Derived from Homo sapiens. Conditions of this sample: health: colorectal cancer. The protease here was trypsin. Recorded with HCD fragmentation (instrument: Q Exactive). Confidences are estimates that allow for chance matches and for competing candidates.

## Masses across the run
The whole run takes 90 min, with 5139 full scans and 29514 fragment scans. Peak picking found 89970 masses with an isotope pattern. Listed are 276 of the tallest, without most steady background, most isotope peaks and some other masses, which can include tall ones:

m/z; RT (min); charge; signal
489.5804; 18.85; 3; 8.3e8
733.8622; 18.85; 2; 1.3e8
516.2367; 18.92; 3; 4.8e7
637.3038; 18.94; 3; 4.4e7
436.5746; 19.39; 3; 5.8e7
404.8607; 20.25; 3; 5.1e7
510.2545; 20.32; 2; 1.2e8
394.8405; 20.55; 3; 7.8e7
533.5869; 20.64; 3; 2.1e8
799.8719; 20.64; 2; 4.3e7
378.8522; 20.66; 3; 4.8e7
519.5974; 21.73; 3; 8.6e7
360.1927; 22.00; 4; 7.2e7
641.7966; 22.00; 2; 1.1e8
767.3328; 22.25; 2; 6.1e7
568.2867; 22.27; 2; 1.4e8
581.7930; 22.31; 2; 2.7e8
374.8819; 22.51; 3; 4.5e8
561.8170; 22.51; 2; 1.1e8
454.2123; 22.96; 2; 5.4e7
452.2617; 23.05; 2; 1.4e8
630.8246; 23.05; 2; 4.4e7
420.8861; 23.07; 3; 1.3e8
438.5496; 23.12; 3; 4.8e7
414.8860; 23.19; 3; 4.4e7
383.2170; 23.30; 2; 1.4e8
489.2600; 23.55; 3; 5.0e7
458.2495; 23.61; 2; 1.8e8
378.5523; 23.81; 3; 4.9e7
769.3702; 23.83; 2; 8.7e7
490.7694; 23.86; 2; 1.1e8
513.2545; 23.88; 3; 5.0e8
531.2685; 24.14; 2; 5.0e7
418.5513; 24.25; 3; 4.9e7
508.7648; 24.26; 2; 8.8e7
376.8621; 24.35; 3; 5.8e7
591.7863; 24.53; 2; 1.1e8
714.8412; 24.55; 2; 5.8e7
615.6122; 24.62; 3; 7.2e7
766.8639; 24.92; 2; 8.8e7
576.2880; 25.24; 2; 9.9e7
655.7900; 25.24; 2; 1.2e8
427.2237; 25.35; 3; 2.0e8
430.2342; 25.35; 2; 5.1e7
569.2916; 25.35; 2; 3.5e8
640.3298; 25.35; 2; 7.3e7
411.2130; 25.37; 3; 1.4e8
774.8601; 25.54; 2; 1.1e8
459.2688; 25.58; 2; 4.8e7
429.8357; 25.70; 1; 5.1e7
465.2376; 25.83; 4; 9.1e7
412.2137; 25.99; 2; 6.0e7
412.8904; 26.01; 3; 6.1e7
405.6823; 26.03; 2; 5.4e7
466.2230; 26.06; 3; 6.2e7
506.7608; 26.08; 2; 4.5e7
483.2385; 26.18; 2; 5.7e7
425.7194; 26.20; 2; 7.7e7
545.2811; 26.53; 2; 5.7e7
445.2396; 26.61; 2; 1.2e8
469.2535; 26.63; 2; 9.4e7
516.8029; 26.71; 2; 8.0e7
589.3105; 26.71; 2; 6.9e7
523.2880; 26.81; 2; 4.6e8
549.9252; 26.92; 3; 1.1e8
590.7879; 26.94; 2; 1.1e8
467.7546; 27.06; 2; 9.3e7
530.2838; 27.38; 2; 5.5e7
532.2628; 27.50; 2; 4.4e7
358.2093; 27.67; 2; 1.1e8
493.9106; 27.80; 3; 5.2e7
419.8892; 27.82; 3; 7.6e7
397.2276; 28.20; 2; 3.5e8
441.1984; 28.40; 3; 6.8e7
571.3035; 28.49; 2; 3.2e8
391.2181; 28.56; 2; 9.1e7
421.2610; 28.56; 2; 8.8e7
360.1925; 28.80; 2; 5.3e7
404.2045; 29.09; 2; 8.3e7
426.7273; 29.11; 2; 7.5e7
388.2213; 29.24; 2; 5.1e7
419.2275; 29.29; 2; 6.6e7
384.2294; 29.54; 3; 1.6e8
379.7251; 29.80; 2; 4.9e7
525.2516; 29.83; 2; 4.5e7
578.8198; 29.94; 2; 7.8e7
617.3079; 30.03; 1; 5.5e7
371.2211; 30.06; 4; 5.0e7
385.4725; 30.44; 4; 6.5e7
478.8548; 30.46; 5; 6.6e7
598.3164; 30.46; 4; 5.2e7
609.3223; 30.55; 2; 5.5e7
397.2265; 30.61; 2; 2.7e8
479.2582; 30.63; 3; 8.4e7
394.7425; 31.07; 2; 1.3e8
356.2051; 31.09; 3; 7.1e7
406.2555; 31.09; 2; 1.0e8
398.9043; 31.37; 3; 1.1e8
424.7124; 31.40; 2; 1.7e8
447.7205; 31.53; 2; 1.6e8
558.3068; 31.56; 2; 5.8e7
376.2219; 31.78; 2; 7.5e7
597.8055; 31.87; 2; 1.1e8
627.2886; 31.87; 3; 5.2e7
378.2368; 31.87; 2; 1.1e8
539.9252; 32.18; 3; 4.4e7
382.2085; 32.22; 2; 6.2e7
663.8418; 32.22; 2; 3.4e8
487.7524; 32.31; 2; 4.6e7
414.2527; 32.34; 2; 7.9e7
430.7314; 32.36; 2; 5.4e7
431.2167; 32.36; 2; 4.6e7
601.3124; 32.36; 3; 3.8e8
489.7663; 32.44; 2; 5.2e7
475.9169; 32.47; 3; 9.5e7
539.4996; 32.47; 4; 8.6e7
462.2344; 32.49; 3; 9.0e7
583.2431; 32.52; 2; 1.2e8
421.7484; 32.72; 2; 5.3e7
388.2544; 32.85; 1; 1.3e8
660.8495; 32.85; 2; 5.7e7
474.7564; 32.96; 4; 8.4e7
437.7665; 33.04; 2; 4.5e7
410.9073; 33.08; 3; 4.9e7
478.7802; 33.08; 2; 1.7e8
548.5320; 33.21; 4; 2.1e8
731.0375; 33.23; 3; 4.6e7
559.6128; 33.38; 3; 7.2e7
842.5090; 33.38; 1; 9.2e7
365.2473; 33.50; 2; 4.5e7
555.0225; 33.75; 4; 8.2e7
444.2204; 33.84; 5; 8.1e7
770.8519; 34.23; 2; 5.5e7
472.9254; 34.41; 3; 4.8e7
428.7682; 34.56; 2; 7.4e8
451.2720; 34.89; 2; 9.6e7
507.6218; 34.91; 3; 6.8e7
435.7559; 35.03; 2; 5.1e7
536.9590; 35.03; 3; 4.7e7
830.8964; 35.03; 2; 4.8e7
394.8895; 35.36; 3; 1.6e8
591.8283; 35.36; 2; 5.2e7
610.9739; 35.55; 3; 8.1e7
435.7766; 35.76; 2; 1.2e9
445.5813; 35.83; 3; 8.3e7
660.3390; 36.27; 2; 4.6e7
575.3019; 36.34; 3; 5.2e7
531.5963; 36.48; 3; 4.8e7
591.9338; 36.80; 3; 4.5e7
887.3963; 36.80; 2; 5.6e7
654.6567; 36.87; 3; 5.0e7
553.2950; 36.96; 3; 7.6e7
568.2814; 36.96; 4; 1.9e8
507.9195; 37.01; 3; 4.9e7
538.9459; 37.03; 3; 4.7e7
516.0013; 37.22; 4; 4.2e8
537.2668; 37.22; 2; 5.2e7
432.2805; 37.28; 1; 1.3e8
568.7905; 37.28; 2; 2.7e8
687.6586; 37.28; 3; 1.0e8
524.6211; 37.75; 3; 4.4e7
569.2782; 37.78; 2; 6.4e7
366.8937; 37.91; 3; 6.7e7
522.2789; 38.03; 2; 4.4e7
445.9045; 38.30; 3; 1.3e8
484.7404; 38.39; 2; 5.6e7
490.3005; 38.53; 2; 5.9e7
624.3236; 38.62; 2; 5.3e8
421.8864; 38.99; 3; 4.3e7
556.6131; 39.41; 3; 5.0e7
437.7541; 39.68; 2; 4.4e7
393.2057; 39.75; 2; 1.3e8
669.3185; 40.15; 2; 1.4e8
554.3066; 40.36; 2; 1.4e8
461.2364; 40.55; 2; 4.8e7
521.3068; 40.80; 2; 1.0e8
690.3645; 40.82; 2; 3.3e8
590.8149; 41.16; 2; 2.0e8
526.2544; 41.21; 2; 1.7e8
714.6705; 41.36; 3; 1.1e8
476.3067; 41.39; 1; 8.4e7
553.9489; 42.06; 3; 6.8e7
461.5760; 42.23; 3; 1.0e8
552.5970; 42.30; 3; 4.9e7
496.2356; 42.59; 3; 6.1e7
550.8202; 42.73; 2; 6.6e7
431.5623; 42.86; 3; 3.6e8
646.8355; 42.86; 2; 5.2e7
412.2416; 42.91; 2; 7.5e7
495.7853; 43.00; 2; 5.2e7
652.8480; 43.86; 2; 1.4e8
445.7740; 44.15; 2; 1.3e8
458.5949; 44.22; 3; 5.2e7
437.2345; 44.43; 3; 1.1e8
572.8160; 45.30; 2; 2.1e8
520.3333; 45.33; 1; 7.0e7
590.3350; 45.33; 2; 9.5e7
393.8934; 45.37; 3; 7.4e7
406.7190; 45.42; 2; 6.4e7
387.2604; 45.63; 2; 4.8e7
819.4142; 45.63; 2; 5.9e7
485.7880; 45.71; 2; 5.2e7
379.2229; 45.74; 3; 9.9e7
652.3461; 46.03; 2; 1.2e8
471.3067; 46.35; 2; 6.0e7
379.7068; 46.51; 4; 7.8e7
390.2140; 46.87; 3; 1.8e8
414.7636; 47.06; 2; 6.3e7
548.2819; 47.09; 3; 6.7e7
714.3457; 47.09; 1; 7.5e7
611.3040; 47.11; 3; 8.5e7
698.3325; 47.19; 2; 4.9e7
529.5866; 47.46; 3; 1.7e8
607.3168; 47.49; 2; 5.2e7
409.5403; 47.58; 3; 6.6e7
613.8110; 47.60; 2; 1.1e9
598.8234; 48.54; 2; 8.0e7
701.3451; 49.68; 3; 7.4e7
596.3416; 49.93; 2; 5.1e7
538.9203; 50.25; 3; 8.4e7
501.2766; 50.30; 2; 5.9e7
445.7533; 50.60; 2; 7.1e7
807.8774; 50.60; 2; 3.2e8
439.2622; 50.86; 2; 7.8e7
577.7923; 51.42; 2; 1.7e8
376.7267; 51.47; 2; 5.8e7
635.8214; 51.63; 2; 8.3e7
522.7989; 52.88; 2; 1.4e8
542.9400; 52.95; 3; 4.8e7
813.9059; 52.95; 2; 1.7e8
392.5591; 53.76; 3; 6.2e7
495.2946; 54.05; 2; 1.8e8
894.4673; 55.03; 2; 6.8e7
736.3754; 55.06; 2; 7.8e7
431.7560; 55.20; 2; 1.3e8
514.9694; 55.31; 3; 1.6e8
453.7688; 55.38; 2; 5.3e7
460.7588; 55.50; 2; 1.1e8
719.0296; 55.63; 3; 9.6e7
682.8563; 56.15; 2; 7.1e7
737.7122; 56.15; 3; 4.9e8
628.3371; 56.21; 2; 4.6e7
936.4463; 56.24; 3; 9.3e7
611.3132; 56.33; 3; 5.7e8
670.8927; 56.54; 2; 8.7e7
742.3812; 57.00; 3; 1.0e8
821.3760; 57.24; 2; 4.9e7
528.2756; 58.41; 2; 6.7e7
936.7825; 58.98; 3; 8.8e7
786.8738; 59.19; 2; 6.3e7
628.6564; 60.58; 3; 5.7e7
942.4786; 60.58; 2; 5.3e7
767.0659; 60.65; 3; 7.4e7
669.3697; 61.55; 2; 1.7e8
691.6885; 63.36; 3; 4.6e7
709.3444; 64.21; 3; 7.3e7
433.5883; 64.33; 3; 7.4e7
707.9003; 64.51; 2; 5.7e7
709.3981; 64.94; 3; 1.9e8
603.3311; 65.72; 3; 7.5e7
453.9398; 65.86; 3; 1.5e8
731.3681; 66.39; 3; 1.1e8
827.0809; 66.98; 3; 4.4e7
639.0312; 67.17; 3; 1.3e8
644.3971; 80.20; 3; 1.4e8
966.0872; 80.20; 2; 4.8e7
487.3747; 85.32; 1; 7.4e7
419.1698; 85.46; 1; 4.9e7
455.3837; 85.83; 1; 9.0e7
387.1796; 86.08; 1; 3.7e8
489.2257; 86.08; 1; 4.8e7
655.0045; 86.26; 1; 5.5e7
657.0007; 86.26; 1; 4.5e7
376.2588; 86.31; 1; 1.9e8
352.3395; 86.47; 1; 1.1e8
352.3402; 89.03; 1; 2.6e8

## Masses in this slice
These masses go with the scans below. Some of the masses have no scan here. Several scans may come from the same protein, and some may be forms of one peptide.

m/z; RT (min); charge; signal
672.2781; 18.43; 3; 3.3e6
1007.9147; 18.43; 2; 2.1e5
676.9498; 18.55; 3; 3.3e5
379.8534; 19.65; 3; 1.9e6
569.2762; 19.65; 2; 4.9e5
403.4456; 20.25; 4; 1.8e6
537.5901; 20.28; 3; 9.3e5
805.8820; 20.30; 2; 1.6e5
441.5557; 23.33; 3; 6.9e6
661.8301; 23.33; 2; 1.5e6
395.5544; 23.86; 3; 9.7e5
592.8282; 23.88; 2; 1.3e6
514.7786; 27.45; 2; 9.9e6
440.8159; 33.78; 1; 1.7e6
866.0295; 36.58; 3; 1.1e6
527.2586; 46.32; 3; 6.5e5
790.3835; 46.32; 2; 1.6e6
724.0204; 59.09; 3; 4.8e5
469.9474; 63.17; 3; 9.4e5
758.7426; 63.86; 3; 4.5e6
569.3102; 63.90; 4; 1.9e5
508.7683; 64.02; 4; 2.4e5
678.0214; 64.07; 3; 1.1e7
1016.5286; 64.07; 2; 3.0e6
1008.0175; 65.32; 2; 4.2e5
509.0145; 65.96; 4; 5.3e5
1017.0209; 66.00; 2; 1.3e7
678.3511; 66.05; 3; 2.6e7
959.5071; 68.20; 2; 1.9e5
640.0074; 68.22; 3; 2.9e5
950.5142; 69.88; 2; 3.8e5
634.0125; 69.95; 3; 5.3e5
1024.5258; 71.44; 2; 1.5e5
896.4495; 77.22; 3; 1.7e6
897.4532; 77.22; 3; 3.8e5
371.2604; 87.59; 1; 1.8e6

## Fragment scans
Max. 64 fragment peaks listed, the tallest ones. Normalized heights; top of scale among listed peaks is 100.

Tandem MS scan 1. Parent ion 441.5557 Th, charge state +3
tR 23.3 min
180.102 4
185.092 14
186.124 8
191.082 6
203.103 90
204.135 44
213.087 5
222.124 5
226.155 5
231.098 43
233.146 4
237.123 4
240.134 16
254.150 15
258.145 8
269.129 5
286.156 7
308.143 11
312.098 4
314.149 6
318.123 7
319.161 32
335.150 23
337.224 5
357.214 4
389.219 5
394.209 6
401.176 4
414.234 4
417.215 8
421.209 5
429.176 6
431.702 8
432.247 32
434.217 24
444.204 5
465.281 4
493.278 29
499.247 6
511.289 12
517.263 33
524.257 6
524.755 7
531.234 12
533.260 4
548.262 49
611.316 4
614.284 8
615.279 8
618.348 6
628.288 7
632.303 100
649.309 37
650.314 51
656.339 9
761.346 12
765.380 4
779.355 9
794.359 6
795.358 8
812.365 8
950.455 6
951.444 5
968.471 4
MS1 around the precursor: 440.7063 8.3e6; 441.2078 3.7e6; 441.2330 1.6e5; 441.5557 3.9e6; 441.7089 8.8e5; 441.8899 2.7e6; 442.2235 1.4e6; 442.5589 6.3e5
Peak labels: b2-H2O at 240.134, int. PGV at 254.150, b2 at 258.145, y2-NH3 at 318.123, y2 at 335.150, b4-H2O at 394.209, int. PGVY at 417.215, int. GVYT at 421.209, y3 at 434.217, b5-H2O at 493.278, b5 at 511.289, y9-H2O²⁺ at 524.257, y9-NH3²⁺ at 524.755, y4-NH3 at 531.234, y9²⁺ at 533.260, y4 at 548.262, int. PGVYTN at 632.303, y5 at 649.309, b6-H2O at 656.339, y6-H2O at 794.359, y6 at 812.365, y8-H2O at 950.455, y8-NH3 at 951.444, y8 at 968.471
Peptide call: EKPGVYTNVC(cam)R - almost certain

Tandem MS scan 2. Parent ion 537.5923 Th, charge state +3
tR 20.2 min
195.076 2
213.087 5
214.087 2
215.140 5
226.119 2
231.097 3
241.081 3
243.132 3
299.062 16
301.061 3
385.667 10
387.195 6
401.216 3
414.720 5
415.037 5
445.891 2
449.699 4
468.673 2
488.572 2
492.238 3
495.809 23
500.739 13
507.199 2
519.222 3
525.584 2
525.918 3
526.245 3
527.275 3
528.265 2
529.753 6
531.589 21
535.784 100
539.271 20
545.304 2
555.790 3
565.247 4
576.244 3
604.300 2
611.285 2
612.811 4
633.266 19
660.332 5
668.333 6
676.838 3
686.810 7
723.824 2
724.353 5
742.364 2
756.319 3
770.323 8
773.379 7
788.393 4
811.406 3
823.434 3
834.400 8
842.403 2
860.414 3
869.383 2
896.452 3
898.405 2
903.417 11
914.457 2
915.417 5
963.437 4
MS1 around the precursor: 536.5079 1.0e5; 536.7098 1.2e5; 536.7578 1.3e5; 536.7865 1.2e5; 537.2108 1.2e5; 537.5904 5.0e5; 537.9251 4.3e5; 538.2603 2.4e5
Peak labels: a2 at 231.097, b2-H2O at 241.081, y7²⁺ at 385.667, y4 at 519.222, prec-H2O³⁺ at 531.589, y10²⁺ at 555.790, y5 at 576.244, y11-NH3²⁺ at 604.300, b5-H2O at 611.285, y11²⁺ at 612.811, y6 at 633.266, y12-NH3²⁺ at 668.333, y12²⁺ at 676.838, b13-H2O²⁺ at 723.824, b6-H2O at 724.353, b6 at 742.364, y7 at 770.323, b7-H2O at 823.434, y8 at 869.383
Peptide call: EEQNKLVHGGPC(cam)DK - almost certain

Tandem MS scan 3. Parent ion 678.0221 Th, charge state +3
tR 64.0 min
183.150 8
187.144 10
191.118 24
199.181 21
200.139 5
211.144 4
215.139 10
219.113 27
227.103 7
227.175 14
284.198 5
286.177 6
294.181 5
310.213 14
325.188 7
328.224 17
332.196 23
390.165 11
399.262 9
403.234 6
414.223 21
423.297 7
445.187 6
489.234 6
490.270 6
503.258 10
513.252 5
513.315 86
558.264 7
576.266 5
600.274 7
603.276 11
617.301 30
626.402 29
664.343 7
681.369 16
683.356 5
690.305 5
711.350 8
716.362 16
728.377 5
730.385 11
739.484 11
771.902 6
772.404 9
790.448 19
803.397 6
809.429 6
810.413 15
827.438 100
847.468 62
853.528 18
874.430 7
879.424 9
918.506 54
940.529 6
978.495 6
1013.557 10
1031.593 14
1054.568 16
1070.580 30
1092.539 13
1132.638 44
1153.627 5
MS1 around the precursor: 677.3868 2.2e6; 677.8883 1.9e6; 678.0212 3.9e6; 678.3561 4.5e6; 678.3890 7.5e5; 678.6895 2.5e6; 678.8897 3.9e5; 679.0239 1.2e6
Peak labels: a2 at 191.118, b2 at 219.113, int. NLP at 325.188, b3 at 332.196, int. PEY at 390.165, b4 at 403.234, y8²⁺ at 414.223, int. PEYV at 489.234, b5 at 490.270, y5 at 503.258, y6-NH3 at 600.274, int. PEYVN at 603.276, y6 at 617.301, b7 at 716.362, y7 at 730.385, y14²⁺ at 771.902, y14²⁺ M+1 at 772.404, y8-NH3 at 810.413, y8 at 827.438, b8 at 879.424, y9 at 940.529, b9 at 978.495, y10 at 1054.568, b10 at 1092.539, y11 at 1153.627
Peptide call: AFLASPEYVNLPINGNGKQ - almost certain

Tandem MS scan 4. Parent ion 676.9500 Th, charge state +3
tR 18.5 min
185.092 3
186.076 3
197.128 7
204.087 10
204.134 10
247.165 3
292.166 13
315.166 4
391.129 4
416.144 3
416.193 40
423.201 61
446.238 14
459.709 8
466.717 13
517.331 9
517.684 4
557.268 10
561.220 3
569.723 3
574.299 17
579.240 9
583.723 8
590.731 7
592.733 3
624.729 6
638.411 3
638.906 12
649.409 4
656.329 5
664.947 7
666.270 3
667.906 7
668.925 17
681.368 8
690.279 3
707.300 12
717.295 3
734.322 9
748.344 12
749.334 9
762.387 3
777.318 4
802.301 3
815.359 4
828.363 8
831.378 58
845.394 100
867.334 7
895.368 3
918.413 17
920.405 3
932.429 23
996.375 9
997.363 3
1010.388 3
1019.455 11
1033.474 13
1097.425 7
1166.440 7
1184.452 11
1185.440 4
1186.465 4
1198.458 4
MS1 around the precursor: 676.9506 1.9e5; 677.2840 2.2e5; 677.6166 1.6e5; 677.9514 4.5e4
Peak labels: int. SP at 185.092, y2 at 204.134, b2 at 292.166, y3-NH3 at 315.166, int. C(cam)ET at 391.129, int. DGDQ at 416.144, y7²⁺ at 423.201, y4 at 446.238, y8²⁺ at 466.717, y5-NH3 at 557.268, y5 at 574.299, b5 at 579.240, b10-H2O²⁺ at 583.723, b10²⁺ at 592.733, b6-NH3 at 690.279, b6 at 707.300, y12-NH3²⁺ at 717.295, y6 at 748.344, y7-NH3 at 828.363, y7 at 845.394, b7 at 867.334, y8 at 932.429, b8 at 996.375, y9 at 1033.474, b9 at 1097.425, b10-H2O at 1166.440, b10 at 1184.452
Peptide call: YKDGDQC(cam)ETSPC(pam)QNQGK - highly likely

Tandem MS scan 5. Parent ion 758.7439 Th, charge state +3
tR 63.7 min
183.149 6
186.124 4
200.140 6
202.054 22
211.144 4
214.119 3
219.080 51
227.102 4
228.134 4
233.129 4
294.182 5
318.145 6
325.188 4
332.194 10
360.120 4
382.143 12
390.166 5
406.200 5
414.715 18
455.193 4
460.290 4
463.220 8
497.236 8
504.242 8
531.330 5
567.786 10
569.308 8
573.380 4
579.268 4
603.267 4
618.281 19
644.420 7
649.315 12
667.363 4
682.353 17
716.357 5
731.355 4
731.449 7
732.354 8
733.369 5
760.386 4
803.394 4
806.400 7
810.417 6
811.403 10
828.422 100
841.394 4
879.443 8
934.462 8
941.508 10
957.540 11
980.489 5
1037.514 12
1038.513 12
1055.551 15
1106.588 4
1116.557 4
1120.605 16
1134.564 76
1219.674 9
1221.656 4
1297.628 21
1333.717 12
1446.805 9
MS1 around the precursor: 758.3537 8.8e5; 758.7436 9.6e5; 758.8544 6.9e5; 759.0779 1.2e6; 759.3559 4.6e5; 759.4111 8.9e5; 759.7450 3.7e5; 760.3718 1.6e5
Peak labels: int. LP-CO at 183.149, int. GK at 186.124, int. KA at 200.140, int. LP at 211.144, int. VN at 214.119, int. PE at 227.102, int. NL at 228.134, int. NLP at 325.188, y3 at 332.194, int. PEY at 390.166, y8-NH3²⁺ at 406.200, y8²⁺ at 414.715, b4 at 460.290, int. PINGN(deam) at 497.236, y5 at 504.242, b5 at 573.380, y6 at 618.281, b6 at 644.420, b12²⁺ at 667.363, b7 at 731.449, y8-NH3 at 811.403, y8 at 828.422, y9 at 941.508, b9 at 957.540, y10-NH3 at 1038.513, y10 at 1055.551, b10 at 1120.605, b11 at 1219.674, b12 at 1333.717, b13 at 1446.805
Peptide call: LKAFLASPEYVNLPINGN(deam)GKQ - highly likely

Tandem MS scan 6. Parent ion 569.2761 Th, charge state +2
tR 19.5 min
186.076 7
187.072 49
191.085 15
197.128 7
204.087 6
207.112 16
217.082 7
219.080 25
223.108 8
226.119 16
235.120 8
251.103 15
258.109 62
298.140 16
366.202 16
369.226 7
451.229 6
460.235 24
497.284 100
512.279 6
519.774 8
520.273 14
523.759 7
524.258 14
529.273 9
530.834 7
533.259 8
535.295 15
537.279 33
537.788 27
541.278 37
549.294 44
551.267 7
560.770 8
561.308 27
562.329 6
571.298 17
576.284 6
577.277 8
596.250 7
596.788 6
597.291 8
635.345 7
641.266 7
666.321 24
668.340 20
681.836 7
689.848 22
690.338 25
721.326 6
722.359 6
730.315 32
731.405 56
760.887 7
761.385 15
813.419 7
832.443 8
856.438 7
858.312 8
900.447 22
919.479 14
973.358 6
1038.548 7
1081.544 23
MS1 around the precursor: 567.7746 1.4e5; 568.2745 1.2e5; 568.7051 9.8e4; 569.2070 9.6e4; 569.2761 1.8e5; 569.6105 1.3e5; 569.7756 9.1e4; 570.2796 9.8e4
Peak labels: a2 at 191.085, b2 at 219.080, int. PGA at 226.119, y7²⁺ at 366.202, y9-H2O²⁺ at 451.229, y9²⁺ at 460.235, y5 at 497.284, prec-CH4SO²⁺ at 537.279, prec-NH3²⁺ at 560.770, b6-CH4SO at 577.277, b6 at 641.266, y7 at 731.405, y8 at 832.443, y9 at 919.479
Peptide call: M(ox)ASTPHPPGAR - highly likely

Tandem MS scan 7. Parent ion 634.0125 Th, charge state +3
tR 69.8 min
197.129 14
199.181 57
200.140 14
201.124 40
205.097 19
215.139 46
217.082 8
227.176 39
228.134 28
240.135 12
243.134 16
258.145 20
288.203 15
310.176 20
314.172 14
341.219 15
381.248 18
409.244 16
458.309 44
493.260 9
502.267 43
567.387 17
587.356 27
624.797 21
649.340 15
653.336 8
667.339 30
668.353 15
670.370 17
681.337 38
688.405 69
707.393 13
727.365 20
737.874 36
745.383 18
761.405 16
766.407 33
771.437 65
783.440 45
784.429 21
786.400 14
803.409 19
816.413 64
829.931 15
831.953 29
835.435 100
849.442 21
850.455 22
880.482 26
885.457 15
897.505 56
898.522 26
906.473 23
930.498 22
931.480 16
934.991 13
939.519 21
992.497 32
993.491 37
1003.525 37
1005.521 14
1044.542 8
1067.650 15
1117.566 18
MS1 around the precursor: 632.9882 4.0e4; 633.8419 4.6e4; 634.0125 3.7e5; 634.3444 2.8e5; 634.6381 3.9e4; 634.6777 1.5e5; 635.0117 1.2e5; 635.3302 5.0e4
Peak labels: a2 at 199.181, b2 at 227.176, y2 at 288.203, int. LLN at 341.219, y4 at 458.309, y9-H2O²⁺ at 493.260, y9²⁺ at 502.267, b5 at 567.387, y5 at 587.356, y6 at 688.405, y7-CH4SO at 771.437, y7 at 835.435, b8-NH3 at 880.482, y16-NH3²⁺ at 885.457, b8 at 897.505, y8 at 906.473, y9 at 1003.525, y10 at 1117.566
Peptide call: LLLNLSENPAM(ox)TEGLLR - almost certain

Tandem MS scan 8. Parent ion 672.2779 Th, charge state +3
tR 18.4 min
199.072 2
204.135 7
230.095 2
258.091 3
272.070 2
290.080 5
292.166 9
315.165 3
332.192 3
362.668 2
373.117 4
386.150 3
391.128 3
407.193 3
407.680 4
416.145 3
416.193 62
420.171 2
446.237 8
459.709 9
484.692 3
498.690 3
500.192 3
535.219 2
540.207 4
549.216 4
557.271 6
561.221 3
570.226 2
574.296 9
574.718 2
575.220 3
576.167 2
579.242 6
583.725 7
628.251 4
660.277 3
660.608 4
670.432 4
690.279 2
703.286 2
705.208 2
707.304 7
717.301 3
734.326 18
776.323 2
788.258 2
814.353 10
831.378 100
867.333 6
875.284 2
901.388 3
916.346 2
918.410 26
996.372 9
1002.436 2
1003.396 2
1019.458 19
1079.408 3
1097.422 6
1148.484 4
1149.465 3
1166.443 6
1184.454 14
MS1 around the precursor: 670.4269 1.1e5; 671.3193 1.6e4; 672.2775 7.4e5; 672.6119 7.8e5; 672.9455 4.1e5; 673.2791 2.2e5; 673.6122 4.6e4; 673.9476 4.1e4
Relative to scan 4, this peptide measures about 14.02 Da lighter. The peaks in common include that scan's b6, b7, b8, b9, b10, y2, y4 and y5. Moved by the same mass, divided by the ion's charge: that scan's y6 to 734.326, y7 to 831.378, y7²⁺ to 416.193, y8 to 918.410, y8²⁺ to 459.709.
Peak labels: y2 at 204.135, int. PC(cam)-CO at 230.095, int. PC(cam) at 258.091, int. C(cam)E-H2O at 272.070, int. C(cam)E at 290.080, b2 at 292.166, y3-NH3 at 315.165, y3 at 332.192, int. C(cam)ET-H2O at 373.117, int. PC(cam)Q at 386.150, int. C(cam)ET at 391.128, b3 at 407.193, y7-NH3²⁺ at 407.680, int. DGDQ at 416.145, y7²⁺ at 416.193, y4 at 446.237, y8²⁺ at 459.709, b8²⁺ at 498.690, int. PC(cam)QN at 500.192, b9-H2O²⁺ at 540.207, b9²⁺ at 549.216, y5-NH3 at 557.271, y5 at 574.296, b5 at 579.242, b10-H2O²⁺ at 583.725, int. PC(cam)QNQ at 628.251, b6-NH3 at 690.279, b6 at 707.304, y6-NH3 at 717.301, y6 at 734.326, y7-NH3 at 814.353, y7 at 831.378, b7 at 867.333, y8-NH3 at 901.388, y8 at 918.410, b8 at 996.372, y9-NH3 at 1002.436, y9 at 1019.458, b9-H2O at 1079.408, b9 at 1097.422, b10-H2O at 1166.443, b10 at 1184.454
Peptide call: YKDGDQC(cam)ETSPC(cam)QNQGK - almost certain

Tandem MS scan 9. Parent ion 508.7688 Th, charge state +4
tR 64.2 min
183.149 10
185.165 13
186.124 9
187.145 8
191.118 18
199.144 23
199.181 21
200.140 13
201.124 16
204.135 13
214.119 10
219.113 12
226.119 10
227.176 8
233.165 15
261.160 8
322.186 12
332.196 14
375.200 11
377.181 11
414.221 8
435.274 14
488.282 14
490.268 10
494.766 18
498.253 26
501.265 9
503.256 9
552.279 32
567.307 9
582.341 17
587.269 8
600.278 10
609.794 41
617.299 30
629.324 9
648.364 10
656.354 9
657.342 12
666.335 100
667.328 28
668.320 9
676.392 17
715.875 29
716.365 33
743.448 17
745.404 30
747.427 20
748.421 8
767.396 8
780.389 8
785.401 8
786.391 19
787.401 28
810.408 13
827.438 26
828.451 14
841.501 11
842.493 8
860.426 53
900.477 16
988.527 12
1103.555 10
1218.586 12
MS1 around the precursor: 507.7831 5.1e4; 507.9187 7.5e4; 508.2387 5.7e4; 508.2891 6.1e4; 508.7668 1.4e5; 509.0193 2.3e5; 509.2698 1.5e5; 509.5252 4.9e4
Same neutral mass as scan 3, in a different charge state and at about the same time. The peaks in common include scan 3's b2, b3, b5, b7, y5, y6, y8 and y8²⁺.
Peak labels: a2 at 191.118, b2 at 219.113, b3 at 332.196, y8²⁺ at 414.221, b5 at 490.268, y5 at 503.256, y6-NH3 at 600.278, y6 at 617.299, b7 at 716.365, y8-NH3 at 810.408, y8 at 827.438
Peptide call: AFLASPEYVNLPINGNGKQ - highly likely

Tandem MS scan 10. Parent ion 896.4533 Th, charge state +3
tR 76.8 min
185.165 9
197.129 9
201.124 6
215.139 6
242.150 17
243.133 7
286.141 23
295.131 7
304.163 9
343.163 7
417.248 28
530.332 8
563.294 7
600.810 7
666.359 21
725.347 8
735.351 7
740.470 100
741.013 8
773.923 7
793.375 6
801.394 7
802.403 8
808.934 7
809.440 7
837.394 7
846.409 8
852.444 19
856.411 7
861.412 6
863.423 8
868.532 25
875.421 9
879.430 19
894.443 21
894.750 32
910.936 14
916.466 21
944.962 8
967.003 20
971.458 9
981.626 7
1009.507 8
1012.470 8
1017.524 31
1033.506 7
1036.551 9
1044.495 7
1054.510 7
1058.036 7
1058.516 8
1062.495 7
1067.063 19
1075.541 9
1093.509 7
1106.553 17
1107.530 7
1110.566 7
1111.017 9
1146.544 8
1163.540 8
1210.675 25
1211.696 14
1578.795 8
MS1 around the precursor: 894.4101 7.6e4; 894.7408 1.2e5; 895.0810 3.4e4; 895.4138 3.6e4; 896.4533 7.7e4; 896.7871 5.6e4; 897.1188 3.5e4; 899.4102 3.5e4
Peak labels: b2 at 242.150, y2 at 304.163, int. NDL at 343.163, y3 at 417.248, y4 at 530.332, y6 at 740.470, y7 at 868.532, y8 at 981.626, b11 at 1163.540, y10 at 1210.675
Peptide call: QIAEGTSISEM(ox)WQNDLQPLLIER - highly likely

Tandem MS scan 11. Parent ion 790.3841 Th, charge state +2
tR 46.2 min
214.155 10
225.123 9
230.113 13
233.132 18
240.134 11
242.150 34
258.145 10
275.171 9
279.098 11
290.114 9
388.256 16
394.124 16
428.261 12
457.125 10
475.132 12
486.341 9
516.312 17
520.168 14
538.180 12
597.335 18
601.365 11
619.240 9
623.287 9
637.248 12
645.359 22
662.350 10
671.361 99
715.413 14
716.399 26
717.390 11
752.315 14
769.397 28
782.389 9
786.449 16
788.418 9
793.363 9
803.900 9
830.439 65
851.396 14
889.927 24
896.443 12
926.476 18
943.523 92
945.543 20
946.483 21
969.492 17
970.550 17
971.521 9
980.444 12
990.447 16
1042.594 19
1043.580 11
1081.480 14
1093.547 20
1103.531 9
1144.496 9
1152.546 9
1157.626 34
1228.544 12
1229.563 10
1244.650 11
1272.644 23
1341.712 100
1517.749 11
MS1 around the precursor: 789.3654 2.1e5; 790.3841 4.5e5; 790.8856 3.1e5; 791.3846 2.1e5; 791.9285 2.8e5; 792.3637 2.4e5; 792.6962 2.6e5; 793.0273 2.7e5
Peak labels: y2-NH3 at 258.145, y2 at 275.171, b3-H2O at 290.114, y3 at 388.256, int. YDD at 394.124, y4 at 516.312, b5-H2O at 520.168, b5 at 538.180, b6-H2O at 619.240, b6 at 637.248, y5 at 645.359, y6 at 716.399, y7 at 830.439, y8 at 943.523, y9 at 1042.594, y10 at 1157.626, y11 at 1272.644
Peptide call: GSYDDVLNAEQLQK - almost certain

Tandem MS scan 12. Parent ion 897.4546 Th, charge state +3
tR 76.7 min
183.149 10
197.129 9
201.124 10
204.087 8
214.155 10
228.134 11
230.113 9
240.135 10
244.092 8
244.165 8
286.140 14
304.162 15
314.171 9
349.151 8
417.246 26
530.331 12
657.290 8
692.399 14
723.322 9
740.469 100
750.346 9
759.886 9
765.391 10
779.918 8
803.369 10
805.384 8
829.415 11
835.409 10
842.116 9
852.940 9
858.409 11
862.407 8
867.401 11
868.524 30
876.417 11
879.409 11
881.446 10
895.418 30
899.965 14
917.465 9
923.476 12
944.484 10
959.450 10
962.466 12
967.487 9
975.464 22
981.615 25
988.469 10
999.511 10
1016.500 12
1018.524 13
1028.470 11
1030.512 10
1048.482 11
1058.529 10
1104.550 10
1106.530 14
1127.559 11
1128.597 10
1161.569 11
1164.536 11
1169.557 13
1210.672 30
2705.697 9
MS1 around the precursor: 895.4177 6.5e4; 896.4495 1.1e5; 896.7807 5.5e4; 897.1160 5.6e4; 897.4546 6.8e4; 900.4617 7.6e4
Peak labels: a2 at 214.155, y2 at 304.162, int. IAE at 314.171, y3 at 417.246, y4 at 530.331, y6 at 740.469, y7 at 868.524, y15²⁺ at 944.484, y8 at 981.615, b10 at 1016.500, y10 at 1210.672
Peptide call: QIAEGTSISEM(ox)WQNDLQPLLIER isolated at M+3 - about even / QIAEGTSISEMW(ox)QNDLQPLLIER isolated at M+3 - less likely / Q(deam)IAEGTSISEM(ox)WQNDLQPLLIER isolated at M+2 - less likely

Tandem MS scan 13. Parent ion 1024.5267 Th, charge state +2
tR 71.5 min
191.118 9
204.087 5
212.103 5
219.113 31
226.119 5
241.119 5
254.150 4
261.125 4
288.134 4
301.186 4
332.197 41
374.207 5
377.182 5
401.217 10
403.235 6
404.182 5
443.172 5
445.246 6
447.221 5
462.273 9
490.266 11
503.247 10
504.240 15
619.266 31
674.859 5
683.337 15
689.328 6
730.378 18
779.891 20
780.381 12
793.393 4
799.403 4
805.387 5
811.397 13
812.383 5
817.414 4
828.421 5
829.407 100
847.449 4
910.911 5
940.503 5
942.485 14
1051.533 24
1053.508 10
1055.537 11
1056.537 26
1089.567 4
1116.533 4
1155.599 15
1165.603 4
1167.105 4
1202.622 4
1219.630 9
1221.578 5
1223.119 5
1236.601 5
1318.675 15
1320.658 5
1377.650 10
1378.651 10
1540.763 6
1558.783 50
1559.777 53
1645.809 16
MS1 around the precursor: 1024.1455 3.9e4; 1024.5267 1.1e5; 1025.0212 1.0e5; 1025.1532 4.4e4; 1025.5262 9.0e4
Peak labels: a2 at 191.118, b2 at 219.113, b3 at 332.197, int. YVN at 377.182, b4 at 403.235, a5 at 462.273, b5 at 490.266, y7 at 730.378, y14²⁺ at 779.891, b18-H2O²⁺ at 942.485, b12 at 1318.675, y14-H2O at 1540.763, y14 at 1558.783, y14 M+1 at 1559.777, y15 at 1645.809
Peptide call: AFLASPEYVNLP(ox)INGNGKQ - less likely / AFLASP(ox)EYVNLPINGNGKQ - less likely
Too few site-determining ions to place the modification firmly.

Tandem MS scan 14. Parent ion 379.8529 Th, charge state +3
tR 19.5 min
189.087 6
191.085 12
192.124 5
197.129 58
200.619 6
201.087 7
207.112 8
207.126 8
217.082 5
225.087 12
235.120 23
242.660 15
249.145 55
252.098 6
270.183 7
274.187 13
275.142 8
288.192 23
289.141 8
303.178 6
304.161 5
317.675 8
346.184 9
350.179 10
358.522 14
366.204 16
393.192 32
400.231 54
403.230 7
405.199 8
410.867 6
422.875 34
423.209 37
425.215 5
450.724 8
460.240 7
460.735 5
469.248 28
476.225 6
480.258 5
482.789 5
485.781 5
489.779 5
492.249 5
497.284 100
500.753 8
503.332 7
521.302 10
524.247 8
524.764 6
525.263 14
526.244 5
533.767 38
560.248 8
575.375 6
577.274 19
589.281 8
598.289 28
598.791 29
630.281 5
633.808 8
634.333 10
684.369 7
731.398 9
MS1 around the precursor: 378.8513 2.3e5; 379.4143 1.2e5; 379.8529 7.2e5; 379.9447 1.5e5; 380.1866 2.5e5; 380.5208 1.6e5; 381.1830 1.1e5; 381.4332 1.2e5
The same neutral mass as scan 6, in a different charge state and at about the same time. Shared peaks include scan 6's y5, y7, y7²⁺ and y9²⁺.
Peak labels: a2 at 191.085, y4²⁺ at 200.619, y5²⁺ at 249.145, y3 at 303.178, y6²⁺ at 317.675, prec-CH4SO³⁺ at 358.522, y7²⁺ at 366.204, y4 at 400.231, y9²⁺ at 460.240, y5-NH3 at 480.258, y5 at 497.284, b6-CH4SO at 577.274, y7 at 731.398
Peptide call: M(ox)ASTPHPPGAR - almost certain

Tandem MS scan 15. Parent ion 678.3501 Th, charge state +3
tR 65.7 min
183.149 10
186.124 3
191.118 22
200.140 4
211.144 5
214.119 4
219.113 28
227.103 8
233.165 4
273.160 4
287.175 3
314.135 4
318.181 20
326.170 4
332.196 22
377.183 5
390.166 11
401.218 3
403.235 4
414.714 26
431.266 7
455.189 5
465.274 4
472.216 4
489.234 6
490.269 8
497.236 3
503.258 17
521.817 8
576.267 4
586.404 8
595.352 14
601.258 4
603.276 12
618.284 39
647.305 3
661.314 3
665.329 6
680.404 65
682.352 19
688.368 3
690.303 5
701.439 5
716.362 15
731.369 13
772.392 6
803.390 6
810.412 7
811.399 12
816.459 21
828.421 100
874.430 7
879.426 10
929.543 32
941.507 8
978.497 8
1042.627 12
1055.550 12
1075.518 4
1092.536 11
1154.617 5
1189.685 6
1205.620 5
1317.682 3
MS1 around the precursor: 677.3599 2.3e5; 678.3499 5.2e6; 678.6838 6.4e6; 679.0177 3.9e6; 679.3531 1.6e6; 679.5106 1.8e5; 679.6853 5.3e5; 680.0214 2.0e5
Against scan 9, this peptide measures about 0.98 Da heavier. Shared peaks include scan 9's b2, b3, b5, b7 and y5. Moved by the same mass, divided by the ion's charge: that scan's y6 to 618.284, y8 to 828.421, y8²⁺ to 414.714.
Peak labels: int. LP-CO at 183.149, int. GK at 186.124, a2 at 191.118, int. LP at 211.144, int. VN at 214.119, b2 at 219.113, int. PE at 227.103, int. SPE at 314.135, int. PIN(deam) at 326.170, b3 at 332.196, int. YVN at 377.183, int. PEY at 390.166, b4 at 403.235, y8²⁺ at 414.714, int. PEYV at 489.234, b5 at 490.269, int. PIN(deam)GN at 497.236, y5 at 503.258, y6-NH3 at 601.258, int. PEYVN at 603.276, y6 at 618.284, a7 at 688.368, b7 at 716.362, y7 at 731.369, y14²⁺ at 772.392, y8-NH3 at 811.399, y8 at 828.421, b8 at 879.426, y9 at 941.507, b9 at 978.497, y10 at 1055.550, b10-NH3 at 1075.518, b10 at 1092.536, y11 at 1154.617, b11 at 1205.620, y12 at 1317.682
Peptide call: AFLASPEYVNLPIN(deam)GNGKQ - highly likely

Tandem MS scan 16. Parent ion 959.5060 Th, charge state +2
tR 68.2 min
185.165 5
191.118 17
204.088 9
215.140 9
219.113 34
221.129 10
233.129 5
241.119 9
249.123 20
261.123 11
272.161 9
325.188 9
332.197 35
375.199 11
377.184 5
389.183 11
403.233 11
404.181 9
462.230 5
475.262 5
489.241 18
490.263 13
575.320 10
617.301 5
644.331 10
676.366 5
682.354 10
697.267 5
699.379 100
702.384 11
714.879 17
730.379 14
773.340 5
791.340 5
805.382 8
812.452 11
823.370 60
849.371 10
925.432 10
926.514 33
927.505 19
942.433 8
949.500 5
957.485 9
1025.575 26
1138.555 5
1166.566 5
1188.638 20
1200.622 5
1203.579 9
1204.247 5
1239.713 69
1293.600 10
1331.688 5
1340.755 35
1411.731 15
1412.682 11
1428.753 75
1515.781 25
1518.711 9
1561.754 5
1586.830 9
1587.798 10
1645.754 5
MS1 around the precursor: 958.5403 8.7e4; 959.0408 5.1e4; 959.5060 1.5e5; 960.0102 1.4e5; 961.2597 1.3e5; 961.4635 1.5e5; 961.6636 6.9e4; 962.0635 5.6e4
Against scan 3, the neutral mass is about 114.05 Da lighter. Recurring here: that scan's b2, b3, b4 and b5. Moved by the same mass, divided by the ion's charge: scan 3's y14²⁺ to 714.879 (y13²⁺ here).
Peak labels: a2 at 191.118, b2 at 219.113, int. PE(me) at 241.119, int. LAS at 272.161, int. NLP at 325.188, b3 at 332.197, y4 at 375.199, int. YVN at 377.184, b4 at 403.233, int. PE(me)Y at 404.181, y5 at 489.241, b5 at 490.263, y7-NH3 at 682.354, y7 at 699.379, a7 at 702.384, y13²⁺ at 714.879, b7 at 730.379, y9 at 926.514, y10 at 1025.575, y11 at 1188.638, y12 at 1331.688, y13-NH3 at 1411.731, y13 at 1428.753, y14 at 1515.781, y15 at 1586.830
Peptide call: AFLASPE(me)YVNLPINGNGK - highly likely

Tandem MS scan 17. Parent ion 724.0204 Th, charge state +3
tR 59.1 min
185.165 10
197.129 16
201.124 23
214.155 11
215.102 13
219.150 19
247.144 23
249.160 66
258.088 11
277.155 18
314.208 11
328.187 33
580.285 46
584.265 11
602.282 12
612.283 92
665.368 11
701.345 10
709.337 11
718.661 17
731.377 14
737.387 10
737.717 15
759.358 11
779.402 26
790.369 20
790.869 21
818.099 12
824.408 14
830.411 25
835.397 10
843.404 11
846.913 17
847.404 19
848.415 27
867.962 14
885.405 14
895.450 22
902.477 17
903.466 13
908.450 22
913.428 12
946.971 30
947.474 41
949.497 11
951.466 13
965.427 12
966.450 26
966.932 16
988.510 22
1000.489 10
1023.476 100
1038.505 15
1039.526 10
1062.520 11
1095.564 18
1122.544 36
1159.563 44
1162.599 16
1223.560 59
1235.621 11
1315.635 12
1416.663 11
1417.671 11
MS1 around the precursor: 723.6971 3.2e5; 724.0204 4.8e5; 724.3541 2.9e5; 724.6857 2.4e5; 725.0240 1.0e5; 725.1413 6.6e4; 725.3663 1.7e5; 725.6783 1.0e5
Peak labels: a2 at 219.150, b2 at 247.144, y10-CH4SO²⁺ at 580.285, y10²⁺ at 612.283, y6-NH3 at 731.377, b9-H2O at 830.411, b9 at 848.415, y8-CH4SO at 902.477, y10-CH4SO at 1159.563, y10 at 1223.560
Peptide call: VFVGATDSAVPC(cam)AM(ox)M(ox)LELAR - about even

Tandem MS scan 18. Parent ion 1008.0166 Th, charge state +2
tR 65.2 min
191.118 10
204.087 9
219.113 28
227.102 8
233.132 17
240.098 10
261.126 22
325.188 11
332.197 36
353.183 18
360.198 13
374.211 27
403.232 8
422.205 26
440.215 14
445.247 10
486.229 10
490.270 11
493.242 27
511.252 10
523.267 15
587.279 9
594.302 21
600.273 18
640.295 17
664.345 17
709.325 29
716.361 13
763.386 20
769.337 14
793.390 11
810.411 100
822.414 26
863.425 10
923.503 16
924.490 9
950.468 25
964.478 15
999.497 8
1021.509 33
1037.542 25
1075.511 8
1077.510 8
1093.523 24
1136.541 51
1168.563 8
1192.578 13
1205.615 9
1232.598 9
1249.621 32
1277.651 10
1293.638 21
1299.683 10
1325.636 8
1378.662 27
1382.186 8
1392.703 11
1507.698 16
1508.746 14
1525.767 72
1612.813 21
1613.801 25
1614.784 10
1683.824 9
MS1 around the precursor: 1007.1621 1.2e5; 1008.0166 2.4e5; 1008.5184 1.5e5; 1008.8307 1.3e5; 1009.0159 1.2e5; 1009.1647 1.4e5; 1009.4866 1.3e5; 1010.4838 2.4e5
Against scan 3, this peptide measures about 17.03 Da lighter. Recurring here: scan 3's b2, b3, b4, b5 and b7. Moved by the same mass: that scan's y5 to 486.229, y6 to 600.273, y8 to 810.411, y9 to 923.503, y10 to 1037.542.
Peak labels: a2 at 191.118, b2 at 219.113, int. NLP at 325.188, b3 at 332.197, b4 at 403.232, y5 at 486.229, b5 at 490.270, y6 at 600.273, b7 at 716.361, y14²⁺ at 763.386, y8-NH3 at 793.390, y8 at 810.411, y9 at 923.503, prec-NH3²⁺ at 999.497, y10 at 1037.542, b10-NH3 at 1075.511, b11 at 1205.615, y12 at 1299.683, y14-NH3 at 1508.746, y14 at 1525.767, y15 at 1612.813, y16 at 1683.824
Peptide call: AFLASPEYVNLPINGNGKQ(-nh3) - more likely than not

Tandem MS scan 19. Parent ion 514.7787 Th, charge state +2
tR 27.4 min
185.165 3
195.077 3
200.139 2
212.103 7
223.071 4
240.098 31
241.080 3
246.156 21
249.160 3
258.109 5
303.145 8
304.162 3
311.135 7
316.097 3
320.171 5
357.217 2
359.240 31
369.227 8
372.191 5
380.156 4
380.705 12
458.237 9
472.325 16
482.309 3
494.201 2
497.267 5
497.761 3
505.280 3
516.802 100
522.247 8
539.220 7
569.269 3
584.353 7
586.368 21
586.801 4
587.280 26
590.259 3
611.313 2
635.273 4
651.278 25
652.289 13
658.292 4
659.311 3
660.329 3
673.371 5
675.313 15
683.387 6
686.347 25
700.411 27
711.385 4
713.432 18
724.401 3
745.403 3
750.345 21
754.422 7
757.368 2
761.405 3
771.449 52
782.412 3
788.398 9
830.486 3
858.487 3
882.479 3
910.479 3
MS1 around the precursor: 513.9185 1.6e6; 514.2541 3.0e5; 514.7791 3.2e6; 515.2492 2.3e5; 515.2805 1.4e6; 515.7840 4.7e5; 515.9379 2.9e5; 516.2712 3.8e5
Peak labels: b2-H2O at 240.098, b2-NH3 at 241.080, y2 at 246.156, b2 at 258.109, b3-H2O at 311.135, y3 at 359.240, y4 at 472.325, b5-H2O at 539.220, y5 at 586.368, y6-NH3 at 683.387, y6 at 700.411, y7-NH3 at 754.422, y7 at 771.449, y8-NH3 at 882.479
Peptide call: EQANNILAR - almost certain
Another precursor seems to contribute: VKEGM(ox)NIVEAM(ox)ER, charge 3, m/z 513.25; its peaks: y2 at 304.162, b3 at 357.217, y5 at 651.278, b6 at 675.313, y6 at 750.345, b7 at 788.398

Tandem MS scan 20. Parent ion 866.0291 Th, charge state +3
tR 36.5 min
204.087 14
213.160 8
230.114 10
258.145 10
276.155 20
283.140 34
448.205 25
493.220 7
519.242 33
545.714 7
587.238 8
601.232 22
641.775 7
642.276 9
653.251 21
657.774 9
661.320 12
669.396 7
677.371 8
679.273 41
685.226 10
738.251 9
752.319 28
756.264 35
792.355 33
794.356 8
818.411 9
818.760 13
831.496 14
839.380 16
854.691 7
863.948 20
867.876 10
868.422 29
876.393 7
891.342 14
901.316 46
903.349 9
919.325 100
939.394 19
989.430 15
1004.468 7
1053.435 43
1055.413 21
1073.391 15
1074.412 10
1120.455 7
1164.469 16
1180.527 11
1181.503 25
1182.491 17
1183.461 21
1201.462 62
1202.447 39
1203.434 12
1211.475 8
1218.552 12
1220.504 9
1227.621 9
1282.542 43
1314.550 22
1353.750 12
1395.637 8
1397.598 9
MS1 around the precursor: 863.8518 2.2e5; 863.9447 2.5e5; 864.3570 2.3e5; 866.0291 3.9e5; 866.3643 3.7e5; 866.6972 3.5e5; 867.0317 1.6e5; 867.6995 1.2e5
Peak labels: int. TQ at 230.114, y2-H2O at 258.145, y2 at 276.155, int. PGQ at 283.140, y4 at 448.205, y5 at 519.242, b10²⁺ at 601.232, y11²⁺ at 641.775, y11²⁺ M+1 at 642.276, b11²⁺ at 657.774, y6 at 679.273, b5 at 685.226, b6-H2O at 738.251, b6 at 756.264, y7 at 792.355, y15²⁺ at 839.380, b7-H2O at 901.316, b7 at 919.325, y8 at 939.394, y9-CH4SO at 989.430, y9 at 1053.435, b9 at 1073.391, y10-NH3 at 1164.469, y10 at 1181.503, b10-H2O at 1183.461, b10 at 1201.462, y11-CH4SO at 1218.552, y11 at 1282.542, b11 at 1314.550, y12 at 1395.637, b12-H2O at 1397.598
Peptide call: EEC(cam)EHAYPGQITQNM(ox)LC(cam)AGDEK - almost certain

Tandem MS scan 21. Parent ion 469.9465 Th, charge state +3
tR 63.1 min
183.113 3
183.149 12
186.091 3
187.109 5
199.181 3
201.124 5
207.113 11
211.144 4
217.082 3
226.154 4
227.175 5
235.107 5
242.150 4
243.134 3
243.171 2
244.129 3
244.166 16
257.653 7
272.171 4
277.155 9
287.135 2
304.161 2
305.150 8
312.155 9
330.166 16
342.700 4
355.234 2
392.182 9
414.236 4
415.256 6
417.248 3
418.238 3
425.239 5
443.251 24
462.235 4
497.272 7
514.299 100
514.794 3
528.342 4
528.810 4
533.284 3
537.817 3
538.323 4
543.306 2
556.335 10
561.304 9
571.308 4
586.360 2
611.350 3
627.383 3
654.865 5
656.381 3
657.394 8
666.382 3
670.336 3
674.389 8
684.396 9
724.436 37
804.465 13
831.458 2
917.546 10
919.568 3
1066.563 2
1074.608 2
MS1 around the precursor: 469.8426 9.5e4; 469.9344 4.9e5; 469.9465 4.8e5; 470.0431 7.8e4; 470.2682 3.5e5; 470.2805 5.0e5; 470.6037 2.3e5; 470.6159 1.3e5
Peak labels: b2-H2O at 183.113, int. PL-CO at 183.149, int. LI-CO at 199.181, b2 at 201.124, int. PL at 211.144, int. SE at 217.082, int. LI at 227.175, int. IQ at 242.150, int. EL at 243.134, y4²⁺ at 257.653, y2-NH3 at 287.135, y2 at 304.161, b3-H2O at 312.155, b3 at 330.166, int. LIQ at 355.234, a4 at 415.256, y3 at 417.248, y7-NH3²⁺ at 418.238, b4-H2O at 425.239, b4 at 443.251, y4-NH3 at 497.272, y4 at 514.299, a5 at 528.342, b5-H2O at 538.323, b5 at 556.335, y5 at 627.383, b6-H2O at 666.382, b6 at 684.396, y6 at 724.436
Peptide call: LSELIQPLPLER - almost certain

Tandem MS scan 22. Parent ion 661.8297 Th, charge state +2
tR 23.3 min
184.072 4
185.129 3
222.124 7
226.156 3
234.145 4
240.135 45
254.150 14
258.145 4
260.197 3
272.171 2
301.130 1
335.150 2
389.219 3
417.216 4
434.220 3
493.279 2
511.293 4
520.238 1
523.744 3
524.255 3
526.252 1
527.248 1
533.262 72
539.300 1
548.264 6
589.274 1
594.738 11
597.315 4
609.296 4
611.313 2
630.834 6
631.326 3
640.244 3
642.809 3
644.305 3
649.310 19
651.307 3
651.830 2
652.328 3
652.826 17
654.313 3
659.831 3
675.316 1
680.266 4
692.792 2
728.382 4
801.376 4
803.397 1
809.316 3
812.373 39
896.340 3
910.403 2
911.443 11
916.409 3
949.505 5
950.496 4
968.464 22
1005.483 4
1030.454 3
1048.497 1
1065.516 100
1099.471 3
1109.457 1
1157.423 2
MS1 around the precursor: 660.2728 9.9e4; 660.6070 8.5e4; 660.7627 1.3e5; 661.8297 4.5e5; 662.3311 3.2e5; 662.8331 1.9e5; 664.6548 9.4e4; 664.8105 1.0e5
The same neutral mass as scan 1, at another charge and at about the same time. The peaks in common include scan 1's b5, y2, y3, y4, y5, y6, y8 and y9²⁺.
Peak labels: int. KP at 226.156, b2-H2O at 240.135, int. PGV at 254.150, b2 at 258.145, y2 at 335.150, int. PGVY at 417.216, y3 at 434.220, b5-H2O at 493.279, b5 at 511.293, y9-H2O²⁺ at 524.255, y9²⁺ at 533.262, y4 at 548.264, y10²⁺ at 597.315, y5 at 649.310, prec-H2O²⁺ at 652.826, y6 at 812.373, y7 at 911.443, y8 at 968.464, y9-NH3 at 1048.497, y9 at 1065.516
Peptide call: EKPGVYTNVC(cam)R - almost certain

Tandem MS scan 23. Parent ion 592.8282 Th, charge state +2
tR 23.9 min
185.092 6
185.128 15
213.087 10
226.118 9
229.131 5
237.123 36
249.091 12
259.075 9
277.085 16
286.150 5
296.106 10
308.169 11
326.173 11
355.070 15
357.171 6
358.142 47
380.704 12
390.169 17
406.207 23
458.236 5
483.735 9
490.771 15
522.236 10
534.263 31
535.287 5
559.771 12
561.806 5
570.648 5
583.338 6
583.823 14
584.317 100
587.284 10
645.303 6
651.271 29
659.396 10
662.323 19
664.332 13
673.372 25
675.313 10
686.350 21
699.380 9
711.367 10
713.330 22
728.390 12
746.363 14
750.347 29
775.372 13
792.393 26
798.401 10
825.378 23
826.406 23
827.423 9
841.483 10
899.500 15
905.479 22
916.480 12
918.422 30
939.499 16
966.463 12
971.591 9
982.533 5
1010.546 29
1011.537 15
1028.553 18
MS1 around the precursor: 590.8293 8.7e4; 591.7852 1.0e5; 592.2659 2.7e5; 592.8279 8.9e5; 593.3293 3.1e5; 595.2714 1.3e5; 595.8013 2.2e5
Peak labels: y2-NH3 at 229.131, b2 at 286.150, b6²⁺ at 357.171, prec-H2O²⁺ at 583.823, prec-NH3²⁺ at 584.317, b6 at 713.330, b7 at 826.406, y8 at 899.500, b8 at 939.499, b9 at 1010.546, y9-NH3 at 1011.537, y9 at 1028.553
Peptide call: REQANNILAR - almost certain

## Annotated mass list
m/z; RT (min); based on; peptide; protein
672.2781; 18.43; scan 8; YKDGDQC(cam)ETSPC(cam)QNQGK; F10
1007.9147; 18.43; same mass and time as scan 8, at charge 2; YKDGDQC(cam)ETSPC(cam)QNQGK; F10
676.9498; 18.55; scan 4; YKDGDQC(cam)ETSPC(pam)QNQGK; F10
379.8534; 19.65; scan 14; M(ox)ASTPHPPGAR; QPCT
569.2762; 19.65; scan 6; M(ox)ASTPHPPGAR; QPCT
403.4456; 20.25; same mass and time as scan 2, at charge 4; EEQNKLVHGGPC(cam)DK; KLK6
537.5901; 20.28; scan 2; EEQNKLVHGGPC(cam)DK; KLK6
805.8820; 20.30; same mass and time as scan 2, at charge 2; EEQNKLVHGGPC(cam)DK; KLK6
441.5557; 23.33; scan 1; EKPGVYTNVC(cam)R; KLK6
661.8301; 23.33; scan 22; EKPGVYTNVC(cam)R; KLK6
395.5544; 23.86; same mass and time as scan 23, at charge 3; REQANNILAR; F10
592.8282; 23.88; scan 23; REQANNILAR; F10
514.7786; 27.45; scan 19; EQANNILAR; F10
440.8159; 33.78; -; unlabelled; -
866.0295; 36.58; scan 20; EEC(cam)EHAYPGQITQNM(ox)LC(cam)AGDEK; KLK6
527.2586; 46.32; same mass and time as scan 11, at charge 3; GSYDDVLNAEQLQK; ARMC10
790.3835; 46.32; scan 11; GSYDDVLNAEQLQK; ARMC10
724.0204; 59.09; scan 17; VFVGATDSAVPC(cam)AM(ox)M(ox)LELAR (uncertain); QPCT, if the peptide is right
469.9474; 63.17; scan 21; LSELIQPLPLER; KLK6
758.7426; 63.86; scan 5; LKAFLASPEYVNLPINGN(deam)GKQ; GSTP1
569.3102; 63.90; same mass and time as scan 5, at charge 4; LKAFLASPEYVNLPINGN(deam)GKQ; GSTP1
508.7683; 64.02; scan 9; AFLASPEYVNLPINGNGKQ; GSTP1
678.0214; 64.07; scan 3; AFLASPEYVNLPINGNGKQ; GSTP1
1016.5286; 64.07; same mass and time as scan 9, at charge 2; AFLASPEYVNLPINGNGKQ; GSTP1
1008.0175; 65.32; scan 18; AFLASPEYVNLPINGNGKQ(-nh3) (uncertain); GSTP1, if the peptide is right
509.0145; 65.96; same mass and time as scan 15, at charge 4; AFLASPEYVNLPIN(deam)GNGKQ; GSTP1
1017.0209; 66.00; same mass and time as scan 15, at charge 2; AFLASPEYVNLPIN(deam)GNGKQ; GSTP1
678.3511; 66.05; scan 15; AFLASPEYVNLPIN(deam)GNGKQ; GSTP1
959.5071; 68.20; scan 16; AFLASPE(me)YVNLPINGNGK; GSTP1
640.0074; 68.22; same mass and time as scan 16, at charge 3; AFLASPE(me)YVNLPINGNGK; GSTP1
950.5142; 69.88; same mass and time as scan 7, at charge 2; LLLNLSENPAM(ox)TEGLLR; ARMC10
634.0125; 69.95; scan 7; LLLNLSENPAM(ox)TEGLLR; ARMC10
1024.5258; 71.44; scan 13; AFLASPEYVNLP(ox)INGNGKQ (only a guess); GSTP1, if the peptide is right
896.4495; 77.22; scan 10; QIAEGTSISEM(ox)WQNDLQPLLIER; QPCT
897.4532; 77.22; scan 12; QIAEGTSISEM(ox)WQNDLQPLLIER isolated at M+3 (modification uncertain); QPCT
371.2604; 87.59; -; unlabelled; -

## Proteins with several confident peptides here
- Scans 1, 2, 20, 21 and 22: 4 peptides of Kallikrein-6 (KLK6, Q92876). These scans cover residues 17-30, 118-129, 166-187 and 222-232 of its 244 residues.
- Scans 3, 5, 9, 15 and 16: 3 peptides of Glutathione S-transferase P (GSTP1, P09211). These scans cover residues 190-210 of its 210 residues. Scans 13 and 18 may belong here too.
- Scans 4, 8, 19 and 23: 3 peptides of Coagulation factor X (F10, P00742). These scans cover residues 28-37 and 84-100 of its 488 residues.
- Scans 6, 10, 12 and 14: 2 peptides of Glutaminyl-peptide cyclotransferase (QPCT, Q16769). These scans cover residues 55-77 and 223-233 of its 361 residues. Scan 17 may belong here too.
- Scans 7 and 11: 2 peptides of Armadillo repeat-containing protein 10 (ARMC10, Q8N2F6). These scans cover residues 87-100 and 241-257 of its 343 residues.